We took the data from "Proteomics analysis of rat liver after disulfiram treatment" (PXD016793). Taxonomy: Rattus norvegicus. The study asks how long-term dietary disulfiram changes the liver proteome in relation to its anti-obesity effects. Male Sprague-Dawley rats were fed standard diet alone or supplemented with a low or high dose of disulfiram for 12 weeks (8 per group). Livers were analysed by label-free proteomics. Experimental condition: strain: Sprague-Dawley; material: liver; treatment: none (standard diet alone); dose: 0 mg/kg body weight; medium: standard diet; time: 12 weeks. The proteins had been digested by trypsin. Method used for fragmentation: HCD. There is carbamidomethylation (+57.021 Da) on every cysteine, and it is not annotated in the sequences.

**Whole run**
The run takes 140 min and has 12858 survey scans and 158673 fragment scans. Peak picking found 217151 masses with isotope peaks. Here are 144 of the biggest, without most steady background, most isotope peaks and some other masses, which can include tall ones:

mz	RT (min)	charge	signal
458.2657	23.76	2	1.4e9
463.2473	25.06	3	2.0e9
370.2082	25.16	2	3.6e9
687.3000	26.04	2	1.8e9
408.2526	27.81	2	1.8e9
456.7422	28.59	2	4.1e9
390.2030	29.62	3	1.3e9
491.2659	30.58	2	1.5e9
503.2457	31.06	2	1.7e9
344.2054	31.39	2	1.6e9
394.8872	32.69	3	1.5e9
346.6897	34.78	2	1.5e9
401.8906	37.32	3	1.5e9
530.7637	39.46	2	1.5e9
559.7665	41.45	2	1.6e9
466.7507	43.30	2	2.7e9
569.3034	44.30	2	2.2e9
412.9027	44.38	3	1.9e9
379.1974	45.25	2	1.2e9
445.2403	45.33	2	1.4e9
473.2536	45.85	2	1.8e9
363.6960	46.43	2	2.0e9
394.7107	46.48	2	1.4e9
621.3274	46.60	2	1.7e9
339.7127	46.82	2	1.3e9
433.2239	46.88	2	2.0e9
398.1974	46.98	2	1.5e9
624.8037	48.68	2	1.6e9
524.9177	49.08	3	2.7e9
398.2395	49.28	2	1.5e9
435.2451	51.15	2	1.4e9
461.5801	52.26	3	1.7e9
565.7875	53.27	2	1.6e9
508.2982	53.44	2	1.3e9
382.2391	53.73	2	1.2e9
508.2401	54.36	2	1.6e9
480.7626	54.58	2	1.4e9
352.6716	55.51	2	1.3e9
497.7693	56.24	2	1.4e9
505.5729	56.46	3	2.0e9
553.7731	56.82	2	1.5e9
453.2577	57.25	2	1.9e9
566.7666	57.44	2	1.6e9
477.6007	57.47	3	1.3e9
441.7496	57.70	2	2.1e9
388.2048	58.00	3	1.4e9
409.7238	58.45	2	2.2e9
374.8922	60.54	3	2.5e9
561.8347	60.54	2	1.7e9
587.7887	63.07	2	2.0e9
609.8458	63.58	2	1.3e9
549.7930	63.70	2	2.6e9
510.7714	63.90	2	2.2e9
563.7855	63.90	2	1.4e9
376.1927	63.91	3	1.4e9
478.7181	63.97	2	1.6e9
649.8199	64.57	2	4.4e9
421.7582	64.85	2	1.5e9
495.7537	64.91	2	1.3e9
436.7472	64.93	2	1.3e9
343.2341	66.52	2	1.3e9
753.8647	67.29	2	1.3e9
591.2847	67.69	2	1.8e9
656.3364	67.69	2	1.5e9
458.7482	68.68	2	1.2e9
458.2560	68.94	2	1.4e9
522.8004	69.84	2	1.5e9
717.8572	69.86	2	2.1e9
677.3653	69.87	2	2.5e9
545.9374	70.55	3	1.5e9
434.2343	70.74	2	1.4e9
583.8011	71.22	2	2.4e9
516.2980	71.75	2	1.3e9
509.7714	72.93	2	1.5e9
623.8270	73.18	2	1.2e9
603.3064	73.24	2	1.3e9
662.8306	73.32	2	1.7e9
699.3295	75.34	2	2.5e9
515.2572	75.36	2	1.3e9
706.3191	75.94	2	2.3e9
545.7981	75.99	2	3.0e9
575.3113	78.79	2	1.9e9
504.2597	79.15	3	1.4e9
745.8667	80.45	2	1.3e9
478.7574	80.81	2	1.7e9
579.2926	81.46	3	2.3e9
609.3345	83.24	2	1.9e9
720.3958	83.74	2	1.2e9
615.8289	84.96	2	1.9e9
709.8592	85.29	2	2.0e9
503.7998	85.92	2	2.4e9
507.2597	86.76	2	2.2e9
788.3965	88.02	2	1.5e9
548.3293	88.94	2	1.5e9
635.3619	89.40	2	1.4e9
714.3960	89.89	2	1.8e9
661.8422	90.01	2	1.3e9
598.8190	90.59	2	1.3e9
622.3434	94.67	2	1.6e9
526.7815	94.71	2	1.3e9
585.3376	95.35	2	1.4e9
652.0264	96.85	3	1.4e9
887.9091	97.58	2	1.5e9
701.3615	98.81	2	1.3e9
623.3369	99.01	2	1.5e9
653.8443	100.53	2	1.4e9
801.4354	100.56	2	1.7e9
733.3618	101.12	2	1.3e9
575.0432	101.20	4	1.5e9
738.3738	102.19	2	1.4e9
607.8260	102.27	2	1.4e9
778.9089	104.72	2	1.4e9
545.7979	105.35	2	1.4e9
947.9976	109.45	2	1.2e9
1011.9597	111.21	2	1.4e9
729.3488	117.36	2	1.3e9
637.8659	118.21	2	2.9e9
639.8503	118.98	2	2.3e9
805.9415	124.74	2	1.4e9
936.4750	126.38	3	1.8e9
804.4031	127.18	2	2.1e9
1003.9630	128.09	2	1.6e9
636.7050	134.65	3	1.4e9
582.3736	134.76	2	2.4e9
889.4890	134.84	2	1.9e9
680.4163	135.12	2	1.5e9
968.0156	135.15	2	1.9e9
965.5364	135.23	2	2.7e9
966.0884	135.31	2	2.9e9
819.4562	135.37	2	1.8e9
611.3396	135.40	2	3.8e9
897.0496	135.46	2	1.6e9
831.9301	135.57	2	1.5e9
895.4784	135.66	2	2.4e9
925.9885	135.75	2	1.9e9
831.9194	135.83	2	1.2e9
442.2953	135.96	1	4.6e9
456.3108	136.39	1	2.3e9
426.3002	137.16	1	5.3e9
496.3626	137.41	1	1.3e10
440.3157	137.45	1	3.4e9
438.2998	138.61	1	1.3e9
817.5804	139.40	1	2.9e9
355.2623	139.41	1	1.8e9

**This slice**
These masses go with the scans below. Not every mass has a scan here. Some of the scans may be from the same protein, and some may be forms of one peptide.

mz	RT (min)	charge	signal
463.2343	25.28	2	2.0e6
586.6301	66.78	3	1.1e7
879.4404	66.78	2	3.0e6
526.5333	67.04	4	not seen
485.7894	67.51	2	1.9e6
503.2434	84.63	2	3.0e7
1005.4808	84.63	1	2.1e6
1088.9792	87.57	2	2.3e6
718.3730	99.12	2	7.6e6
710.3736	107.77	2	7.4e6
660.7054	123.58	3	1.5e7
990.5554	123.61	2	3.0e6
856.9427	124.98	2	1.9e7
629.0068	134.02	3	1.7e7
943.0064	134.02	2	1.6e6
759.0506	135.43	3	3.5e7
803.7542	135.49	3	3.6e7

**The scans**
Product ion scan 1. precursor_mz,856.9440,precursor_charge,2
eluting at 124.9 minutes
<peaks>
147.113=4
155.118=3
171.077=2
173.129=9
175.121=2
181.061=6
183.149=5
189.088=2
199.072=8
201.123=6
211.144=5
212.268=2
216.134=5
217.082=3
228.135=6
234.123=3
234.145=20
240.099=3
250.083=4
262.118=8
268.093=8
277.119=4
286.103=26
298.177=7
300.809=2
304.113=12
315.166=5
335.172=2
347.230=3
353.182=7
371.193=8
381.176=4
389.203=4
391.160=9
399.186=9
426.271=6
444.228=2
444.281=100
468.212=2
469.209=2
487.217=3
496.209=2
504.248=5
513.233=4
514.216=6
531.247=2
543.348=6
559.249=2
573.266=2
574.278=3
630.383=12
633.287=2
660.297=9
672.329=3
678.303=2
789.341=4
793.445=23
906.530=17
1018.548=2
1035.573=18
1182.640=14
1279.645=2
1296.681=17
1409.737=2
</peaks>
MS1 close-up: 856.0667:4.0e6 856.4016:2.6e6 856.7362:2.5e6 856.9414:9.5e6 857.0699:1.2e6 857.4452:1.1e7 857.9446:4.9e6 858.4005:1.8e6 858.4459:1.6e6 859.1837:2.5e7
Suggested sequence: ESSINFEIYSVPLSK
Match probability: 99%
Protein: UDP-glucuronosyltransferase 2B1 (Ugt2b1, P09875)
Fragment ions: 147.11 y1; 234.15 y2; 347.23 y3; 444.28 y4; 543.35 y5; 630.38 y6; 793.45 y7; 906.53 y8; 1035.57 y9; 1182.64 y10; 1296.68 y11; 217.08 b2; 304.11 b3; 531.25 b5; 678.30 b6; 216.13 y2-H2O; 426.27 y4-H2O; 1018.55 y9-NH3; 1279.65 y11-NH3; 199.07 b2-H2O; 286.10 b3-H2O; 399.19 b4-H2O; 513.23 b5-H2O; 514.22 b5-NH3; 660.30 b6-H2O; 789.34 b7-H2O; 189.09 a2; 173.13 int(SI-CO); 183.15 int(PL-CO); 201.12 int(SI); 211.14 int(PL); 228.14 int(IN); 234.12 int(NF-CO); 262.12 int(NF); 277.12 int(FE); 298.18 int(PLS); 315.17 int(SIN); 391.16 int(NFE); 504.25 int(INFE)

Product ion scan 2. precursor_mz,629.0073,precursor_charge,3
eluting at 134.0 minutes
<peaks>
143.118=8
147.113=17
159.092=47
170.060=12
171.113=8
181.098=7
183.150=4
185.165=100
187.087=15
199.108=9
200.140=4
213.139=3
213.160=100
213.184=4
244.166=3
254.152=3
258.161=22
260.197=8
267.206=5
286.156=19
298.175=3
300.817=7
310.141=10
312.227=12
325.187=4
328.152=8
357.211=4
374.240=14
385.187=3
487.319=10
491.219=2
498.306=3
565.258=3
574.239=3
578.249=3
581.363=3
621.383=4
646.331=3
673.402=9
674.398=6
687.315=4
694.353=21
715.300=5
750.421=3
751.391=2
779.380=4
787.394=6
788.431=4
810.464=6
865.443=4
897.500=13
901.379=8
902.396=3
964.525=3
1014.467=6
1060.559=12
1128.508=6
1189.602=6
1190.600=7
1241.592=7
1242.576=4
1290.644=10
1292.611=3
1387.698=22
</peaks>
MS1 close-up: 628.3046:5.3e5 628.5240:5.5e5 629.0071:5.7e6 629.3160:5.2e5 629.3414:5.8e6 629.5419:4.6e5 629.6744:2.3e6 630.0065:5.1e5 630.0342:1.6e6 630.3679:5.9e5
Suggested sequence: VLVWPTEYSHWINIK
Match probability: 99%
Protein: UDP-glucuronosyltransferase 2B1 (Ugt2b1, P09875)
Fragment ions: 147.11 y1; 260.20 y2; 374.24 y3; 487.32 y4; 244.17 y4(2+); 673.40 y5; 810.46 y6; 897.50 y7; 1060.56 y8; 1189.60 y9; 1290.64 y10; 1387.70 y11; 694.35 y11(2+); 787.39 y12(2+); 213.16 b2; 312.23 b3; 498.31 b4; 357.21 y3-NH3; 185.17 a2; 171.11 int(PT-CO); 181.10 int(PT-H2O); 199.11 int(PT); 258.16 int(VW-CO); 286.16 int(VW); 310.14 int(PTE-H2O); 328.15 int(PTE); 385.19 int(WPT); 574.24 int(YSHW); 578.25 int(PTEYS); 715.30 int(PTEYSH); 159.09 imm W; 1190.60 y9+i

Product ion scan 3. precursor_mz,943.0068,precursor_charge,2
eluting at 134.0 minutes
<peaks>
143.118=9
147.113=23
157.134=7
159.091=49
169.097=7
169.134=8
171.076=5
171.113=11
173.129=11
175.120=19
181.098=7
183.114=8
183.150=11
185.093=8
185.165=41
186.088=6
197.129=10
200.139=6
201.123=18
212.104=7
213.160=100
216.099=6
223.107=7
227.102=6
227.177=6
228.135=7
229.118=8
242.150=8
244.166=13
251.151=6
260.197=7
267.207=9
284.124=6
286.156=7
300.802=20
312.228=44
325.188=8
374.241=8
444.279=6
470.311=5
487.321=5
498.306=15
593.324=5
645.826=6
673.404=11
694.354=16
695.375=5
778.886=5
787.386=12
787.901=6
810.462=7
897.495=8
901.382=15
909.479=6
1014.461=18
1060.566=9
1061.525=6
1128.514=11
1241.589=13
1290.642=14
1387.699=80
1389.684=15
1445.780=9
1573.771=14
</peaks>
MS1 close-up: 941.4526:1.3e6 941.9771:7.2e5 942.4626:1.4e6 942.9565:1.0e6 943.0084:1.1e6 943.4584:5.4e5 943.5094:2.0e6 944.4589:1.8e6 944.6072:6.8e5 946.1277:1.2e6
The same neutral mass as scan 2, in a different charge state and at about the same time. The peaks in common include scan 2's y5, y6, y7, y8, y10, y11, y11(2+) and y12(2+).
Suggested sequence: VLVWPTEYSHWINIK
Match probability: 99%
Protein: UDP-glucuronosyltransferase 2B1 (Ugt2b1, P09875)
Fragment ions: 147.11 y1; 260.20 y2; 374.24 y3; 487.32 y4; 673.40 y5; 810.46 y6; 897.50 y7; 1060.57 y8; 1290.64 y10; 645.83 y10(2+); 1387.70 y11; 694.35 y11(2+); 1573.77 y12; 787.39 y12(2+); 213.16 b2; 312.23 b3; 498.31 b4; 778.89 y12-NH3(2+); 185.17 a2; 470.31 a4; 200.14 int(IN-CO); 228.14 int(IN); 286.16 int(VW); 159.09 imm W

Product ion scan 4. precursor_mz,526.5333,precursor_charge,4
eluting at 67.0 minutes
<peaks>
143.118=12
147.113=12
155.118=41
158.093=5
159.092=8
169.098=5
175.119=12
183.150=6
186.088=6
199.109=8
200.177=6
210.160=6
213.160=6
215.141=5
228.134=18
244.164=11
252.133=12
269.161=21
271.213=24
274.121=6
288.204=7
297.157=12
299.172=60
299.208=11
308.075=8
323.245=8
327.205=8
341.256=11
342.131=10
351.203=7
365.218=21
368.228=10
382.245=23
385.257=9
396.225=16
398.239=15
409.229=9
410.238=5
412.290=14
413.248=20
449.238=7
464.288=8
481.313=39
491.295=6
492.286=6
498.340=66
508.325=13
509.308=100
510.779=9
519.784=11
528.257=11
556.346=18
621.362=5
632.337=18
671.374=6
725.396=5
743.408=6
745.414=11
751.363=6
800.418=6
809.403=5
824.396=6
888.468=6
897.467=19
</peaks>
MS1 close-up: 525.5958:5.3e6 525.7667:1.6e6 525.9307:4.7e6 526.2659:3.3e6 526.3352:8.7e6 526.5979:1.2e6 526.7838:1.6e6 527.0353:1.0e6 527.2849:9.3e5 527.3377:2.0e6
Suggested sequence: KREEVTPPTPAPEDPAQLK
Match probability: 90%
Protein: Protein LYRIC (Mtdh, Q9Z1W6)
Fragment ions: 147.11 y1; 556.35 y5; 671.37 y6; 800.42 y7; 897.47 y8; 449.24 y8(2+); 632.34 y12(2+); 743.41 b6; 519.78 b9(2+); 725.40 b6-H2O; 510.78 b9-H2O(2+)

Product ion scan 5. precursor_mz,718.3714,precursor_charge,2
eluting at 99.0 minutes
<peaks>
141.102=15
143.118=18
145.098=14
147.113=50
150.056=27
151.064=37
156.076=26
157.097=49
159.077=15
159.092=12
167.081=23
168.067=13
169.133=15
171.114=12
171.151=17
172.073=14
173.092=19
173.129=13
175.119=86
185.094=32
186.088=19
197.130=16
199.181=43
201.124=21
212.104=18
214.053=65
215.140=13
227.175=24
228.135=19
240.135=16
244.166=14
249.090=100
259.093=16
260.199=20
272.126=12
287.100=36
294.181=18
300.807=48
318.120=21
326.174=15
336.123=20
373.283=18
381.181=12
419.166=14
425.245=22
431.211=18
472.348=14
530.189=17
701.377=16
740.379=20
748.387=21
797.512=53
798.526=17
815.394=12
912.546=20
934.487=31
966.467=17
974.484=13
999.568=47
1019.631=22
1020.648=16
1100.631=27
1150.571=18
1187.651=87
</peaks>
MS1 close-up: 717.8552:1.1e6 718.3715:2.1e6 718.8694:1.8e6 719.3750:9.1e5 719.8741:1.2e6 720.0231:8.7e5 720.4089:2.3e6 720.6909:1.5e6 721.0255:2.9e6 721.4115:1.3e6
Suggested sequence: TM[Oxidation]STSDPVEVLIK
Match probability: 99%
Protein: Protein LYRIC (Mtdh, Q9Z1W6)
Fragment ions: 147.11 y1; 260.20 y2; 373.28 y3; 472.35 y4; 797.51 y7; 912.55 y8; 999.57 y9; 1100.63 y10; 1187.65 y11; 249.09 b2; 336.12 b3; 185.09 b2-CH4SO; 272.13 b3-CH4SO; 419.17 b4-H2O; 326.17 int(PVE)

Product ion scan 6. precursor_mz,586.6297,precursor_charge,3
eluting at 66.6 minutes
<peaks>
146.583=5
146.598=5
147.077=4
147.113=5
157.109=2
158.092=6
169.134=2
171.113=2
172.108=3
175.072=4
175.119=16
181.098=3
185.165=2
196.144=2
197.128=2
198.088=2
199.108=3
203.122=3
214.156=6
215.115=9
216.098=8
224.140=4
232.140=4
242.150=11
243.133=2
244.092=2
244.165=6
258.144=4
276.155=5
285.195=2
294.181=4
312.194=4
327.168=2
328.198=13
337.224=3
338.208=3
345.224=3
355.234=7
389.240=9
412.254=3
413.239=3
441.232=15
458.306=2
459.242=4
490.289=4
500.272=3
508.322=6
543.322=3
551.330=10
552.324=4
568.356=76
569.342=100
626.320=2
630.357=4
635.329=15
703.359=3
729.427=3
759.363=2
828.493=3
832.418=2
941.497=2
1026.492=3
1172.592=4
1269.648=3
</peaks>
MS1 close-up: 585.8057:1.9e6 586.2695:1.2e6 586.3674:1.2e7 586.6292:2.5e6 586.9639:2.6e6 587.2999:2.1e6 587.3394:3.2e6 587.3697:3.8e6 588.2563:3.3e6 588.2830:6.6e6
Suggested sequence: SSSQVPPMLQDTDKPK
Match probability: 90%
Protein: Protein LYRIC (Mtdh, Q9Z1W6)
Fragment ions: 147.11 y1; 244.17 y2; 703.36 y6; 1172.59 y10; 1269.65 y11; 635.33 y11(2+); 175.07 b2; 355.23 y3-NH3; 626.32 y11-H2O(2+); 244.09 b3-H2O; 147.08 a2
Probably mixed in: ASSVVVSGTPIR/2 at m/z 586.83, with 175.12 y1; 543.32 y5; 630.36 y6; 729.43 y7; 828.49 y8

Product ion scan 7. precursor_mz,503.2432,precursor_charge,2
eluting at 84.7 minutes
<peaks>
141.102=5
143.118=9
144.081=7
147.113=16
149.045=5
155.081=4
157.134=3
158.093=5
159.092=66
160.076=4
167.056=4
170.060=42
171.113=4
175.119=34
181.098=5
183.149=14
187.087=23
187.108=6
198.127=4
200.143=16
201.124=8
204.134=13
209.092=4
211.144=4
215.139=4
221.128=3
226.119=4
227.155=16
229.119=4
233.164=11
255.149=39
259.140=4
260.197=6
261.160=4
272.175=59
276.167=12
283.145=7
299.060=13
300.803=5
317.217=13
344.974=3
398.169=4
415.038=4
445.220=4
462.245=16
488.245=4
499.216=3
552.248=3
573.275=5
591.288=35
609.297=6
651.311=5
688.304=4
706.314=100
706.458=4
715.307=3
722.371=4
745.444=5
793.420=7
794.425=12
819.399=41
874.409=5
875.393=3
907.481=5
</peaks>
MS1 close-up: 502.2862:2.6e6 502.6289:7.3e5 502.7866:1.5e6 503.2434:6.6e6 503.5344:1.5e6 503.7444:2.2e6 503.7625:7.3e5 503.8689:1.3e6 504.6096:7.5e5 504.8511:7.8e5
Suggested sequence: WIDEWTR
Match probability: 99%
Protein: UDP-glucuronosyltransferase 2B1 (Ugt2b1, P09875)
Fragment ions: 175.12 y1; 276.17 y2; 462.25 y3; 591.29 y4; 706.31 y5; 819.40 y6; 158.09 y1-NH3; 259.14 y2-NH3; 445.22 y3-NH3; 573.28 y4-H2O; 688.30 y5-H2O; 272.18 a2; 201.12 int(ID-CO); 229.12 int(ID); 159.09 imm W

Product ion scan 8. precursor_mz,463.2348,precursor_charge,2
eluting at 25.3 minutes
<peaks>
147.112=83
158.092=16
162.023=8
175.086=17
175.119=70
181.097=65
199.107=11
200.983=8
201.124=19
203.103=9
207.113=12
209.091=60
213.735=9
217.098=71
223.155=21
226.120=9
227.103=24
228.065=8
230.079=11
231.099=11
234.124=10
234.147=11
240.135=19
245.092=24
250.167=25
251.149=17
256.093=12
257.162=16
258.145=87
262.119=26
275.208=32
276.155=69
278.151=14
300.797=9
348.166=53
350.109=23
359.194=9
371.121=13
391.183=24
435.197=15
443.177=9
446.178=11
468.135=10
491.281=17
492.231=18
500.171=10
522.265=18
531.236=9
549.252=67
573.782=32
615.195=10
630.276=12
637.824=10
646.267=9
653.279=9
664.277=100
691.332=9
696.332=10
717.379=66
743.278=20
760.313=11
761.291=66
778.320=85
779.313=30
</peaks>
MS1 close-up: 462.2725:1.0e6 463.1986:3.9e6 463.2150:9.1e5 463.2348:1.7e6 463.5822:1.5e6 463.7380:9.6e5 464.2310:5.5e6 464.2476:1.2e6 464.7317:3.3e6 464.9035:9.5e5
Suggested sequence: [Gln->pyro-Glu]-QPPETDKK
Match probability: 90%
Protein: Protein LYRIC (Mtdh, Q9Z1W6)
Fragment ions: 147.11 y1; 275.21 y2; 491.28 y4; 717.38 y6; 359.19 y6(2+); 209.09 b2; 181.10 a2; 278.15 a3; 443.18 int(PETD)
Probably mixed in: FNDGTDEK/2 at m/z 463.20, with 262.12 b2; 276.16 y2; 391.18 y3; 492.23 y4; 549.25 y5; 664.28 y6; 778.32 y7

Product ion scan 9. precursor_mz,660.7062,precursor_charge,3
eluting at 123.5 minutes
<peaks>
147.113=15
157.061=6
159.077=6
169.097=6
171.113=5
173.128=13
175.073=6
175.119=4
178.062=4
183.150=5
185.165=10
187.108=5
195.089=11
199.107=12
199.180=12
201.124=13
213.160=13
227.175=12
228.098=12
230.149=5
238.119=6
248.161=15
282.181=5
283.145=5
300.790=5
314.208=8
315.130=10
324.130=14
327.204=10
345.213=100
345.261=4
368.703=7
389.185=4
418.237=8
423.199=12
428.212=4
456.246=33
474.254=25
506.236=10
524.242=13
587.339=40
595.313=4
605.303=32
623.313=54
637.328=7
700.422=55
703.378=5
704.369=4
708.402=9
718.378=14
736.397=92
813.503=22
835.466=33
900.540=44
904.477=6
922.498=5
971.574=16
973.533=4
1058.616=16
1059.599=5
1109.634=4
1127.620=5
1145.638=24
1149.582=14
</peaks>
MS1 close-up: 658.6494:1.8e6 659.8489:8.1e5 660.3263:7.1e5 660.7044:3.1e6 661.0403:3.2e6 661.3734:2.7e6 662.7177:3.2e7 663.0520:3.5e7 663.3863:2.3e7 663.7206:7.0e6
Suggested sequence: GHEVTVLVSSASILIEPTK
Match probability: 99%
Protein: UDP-glucuronosyltransferase 2B1 (Ugt2b1, P09875)
Fragment ions: 147.11 y1; 248.16 y2; 345.21 y3; 474.25 y4; 587.34 y5; 700.42 y6; 813.50 y7; 900.54 y8; 971.57 y9; 1058.62 y10; 1145.64 y11; 195.09 b2; 324.13 b3; 423.20 b4; 524.24 b5; 623.31 b6; 736.40 b7; 368.70 b7(2+); 835.47 b8; 418.24 b8(2+); 922.50 b9; 230.15 y2-H2O; 327.20 y3-H2O; 456.25 y4-H2O; 1127.62 y11-H2O; 506.24 b5-H2O; 605.30 b6-H2O; 1149.58 b12-H2O; 708.40 a7; 157.06 int(SS-H2O); 159.08 int(SA); 169.10 int(VS-H2O); 171.11 int(PT-CO); 173.13 int(VT-CO); 175.07 int(SS); 185.17 int(VL-CO); 187.11 int(VS); 199.11 int(PT); 199.18 int(IL-CO); 201.12 int(VT); 213.16 int(VL); 227.18 int(IL); 314.21 int(TVL)

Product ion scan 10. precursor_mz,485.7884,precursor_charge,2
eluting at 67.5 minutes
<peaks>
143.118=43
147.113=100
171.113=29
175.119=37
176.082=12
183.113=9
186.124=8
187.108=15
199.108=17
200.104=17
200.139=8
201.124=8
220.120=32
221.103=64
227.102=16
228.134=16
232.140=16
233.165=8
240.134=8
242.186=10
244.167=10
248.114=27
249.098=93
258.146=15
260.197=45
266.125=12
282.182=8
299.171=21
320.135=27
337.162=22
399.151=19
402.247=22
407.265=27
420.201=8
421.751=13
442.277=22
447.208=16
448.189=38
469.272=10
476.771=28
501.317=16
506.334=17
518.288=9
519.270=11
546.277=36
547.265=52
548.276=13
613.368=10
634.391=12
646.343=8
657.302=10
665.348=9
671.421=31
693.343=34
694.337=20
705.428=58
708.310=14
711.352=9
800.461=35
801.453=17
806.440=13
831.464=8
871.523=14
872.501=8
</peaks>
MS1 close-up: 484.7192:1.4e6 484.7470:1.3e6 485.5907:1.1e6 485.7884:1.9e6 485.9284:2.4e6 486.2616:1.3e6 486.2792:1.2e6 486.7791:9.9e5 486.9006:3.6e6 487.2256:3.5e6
Suggested sequence: VAEGLVLNR
Match probability: 90%
Protein: Serine hydrolase-like 2 (Serhl2, D4A071)
Fragment ions: 175.12 y1; 402.25 y3; 501.32 y4; 671.42 y6; 800.46 y7; 171.11 b2; 143.12 a2

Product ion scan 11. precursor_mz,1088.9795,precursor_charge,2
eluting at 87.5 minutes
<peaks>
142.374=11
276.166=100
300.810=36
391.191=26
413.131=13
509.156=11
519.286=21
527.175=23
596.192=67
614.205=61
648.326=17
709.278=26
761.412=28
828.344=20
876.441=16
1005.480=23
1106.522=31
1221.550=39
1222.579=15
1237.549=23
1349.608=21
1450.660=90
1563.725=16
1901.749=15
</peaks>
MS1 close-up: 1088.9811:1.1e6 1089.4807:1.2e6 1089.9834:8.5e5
Suggested sequence: [Gln->pyro-Glu]-QGEDNSITQDTEDLEKDTR
Match probability: 99%
Protein: Protein LYRIC (Mtdh, Q9Z1W6)
Fragment ions: 276.17 y2; 391.19 y3; 519.29 y4; 648.33 y5; 761.41 y6; 876.44 y7; 1005.48 y8; 1106.52 y9; 1221.55 y10; 1349.61 y11; 1450.66 y12; 1563.73 y13; 413.13 b4; 527.18 b5; 614.21 b6; 828.34 b8; 509.16 b5-H2O; 596.19 b6-H2O; 709.28 b7-H2O

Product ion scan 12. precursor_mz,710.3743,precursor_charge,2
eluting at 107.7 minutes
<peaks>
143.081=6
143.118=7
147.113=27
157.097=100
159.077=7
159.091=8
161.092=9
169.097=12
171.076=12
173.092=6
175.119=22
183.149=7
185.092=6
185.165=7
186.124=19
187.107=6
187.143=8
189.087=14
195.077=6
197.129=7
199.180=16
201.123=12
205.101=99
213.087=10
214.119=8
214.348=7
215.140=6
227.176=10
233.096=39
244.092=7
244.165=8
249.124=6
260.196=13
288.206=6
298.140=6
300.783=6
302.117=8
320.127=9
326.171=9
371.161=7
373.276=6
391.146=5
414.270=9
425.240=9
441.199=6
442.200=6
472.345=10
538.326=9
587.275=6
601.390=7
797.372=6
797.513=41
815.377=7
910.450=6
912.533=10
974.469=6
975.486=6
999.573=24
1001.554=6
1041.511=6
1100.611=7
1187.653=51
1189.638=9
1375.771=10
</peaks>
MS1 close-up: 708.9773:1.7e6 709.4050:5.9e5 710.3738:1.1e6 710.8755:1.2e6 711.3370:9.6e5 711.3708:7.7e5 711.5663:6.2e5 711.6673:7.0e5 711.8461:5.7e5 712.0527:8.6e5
Against scan 5, this peptide measures about 15.99 Da lighter. Shared peaks include that scan's y2, y3, y4, y7, y8, y9, y10 and y11. Shifted by that mass: scan 5's b2 to 233.10, b3 to 320.13.
Suggested sequence: TMSTSDPVEVLIK
Match probability: 99%
Protein: Protein LYRIC (Mtdh, Q9Z1W6)
Fragment ions: 147.11 y1; 260.20 y2; 373.28 y3; 472.35 y4; 601.39 y5; 797.51 y7; 912.53 y8; 999.57 y9; 1100.61 y10; 1187.65 y11; 233.10 b2; 320.13 b3; 302.12 b3-H2O; 205.10 a2; 161.09 int(ST-CO); 171.08 int(ST-H2O); 185.09 int(DP-CO); 189.09 int(ST); 197.13 int(PV); 199.18 int(LI-CO); 213.09 int(DP); 227.18 int(LI); 326.17 int(PVE); 391.15 int(STSD); 425.24 int(PVEV); 441.20 int(DPVE); 538.33 int(PVEVL)

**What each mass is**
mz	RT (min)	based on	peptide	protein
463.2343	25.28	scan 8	[Gln->pyro-Glu]-QPPETDKK	Mtdh
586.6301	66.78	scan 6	SSSQVPPMLQDTDKPK	Mtdh
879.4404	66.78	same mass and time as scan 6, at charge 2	SSSQVPPMLQDTDKPK	Mtdh
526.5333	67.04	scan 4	KREEVTPPTPAPEDPAQLK	Mtdh
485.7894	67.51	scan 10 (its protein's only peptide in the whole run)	VAEGLVLNR	Serhl2 (rests on one peptide)
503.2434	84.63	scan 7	WIDEWTR	Ugt2b1
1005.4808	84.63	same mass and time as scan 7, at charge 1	WIDEWTR	Ugt2b1
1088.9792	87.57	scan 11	[Gln->pyro-Glu]-QGEDNSITQDTEDLEKDTR	Mtdh
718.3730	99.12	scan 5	TM[Oxidation]STSDPVEVLIK	Mtdh
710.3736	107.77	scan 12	TMSTSDPVEVLIK	Mtdh
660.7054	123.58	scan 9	GHEVTVLVSSASILIEPTK	Ugt2b1
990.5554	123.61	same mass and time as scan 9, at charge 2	GHEVTVLVSSASILIEPTK	Ugt2b1
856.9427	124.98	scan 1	ESSINFEIYSVPLSK	Ugt2b1
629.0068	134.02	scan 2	VLVWPTEYSHWINIK	Ugt2b1
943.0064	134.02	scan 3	VLVWPTEYSHWINIK	Ugt2b1
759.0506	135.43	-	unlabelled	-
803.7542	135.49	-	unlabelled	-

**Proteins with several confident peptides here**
- Scans 1, 2, 3, 7 and 9: 4 peptides of UDP-glucuronosyltransferase 2B1 (Ugt2b1, P09875). These scans cover residues 26-40, 50-83 and 93-99 of its 529 residues.
- Scans 4, 5, 6, 8, 11 and 12: 5 peptides of Protein LYRIC (Mtdh, Q9Z1W6). These scans cover residues 88-106, 150-157, 451-469, 491-503 and 531-546 of its 581 residues.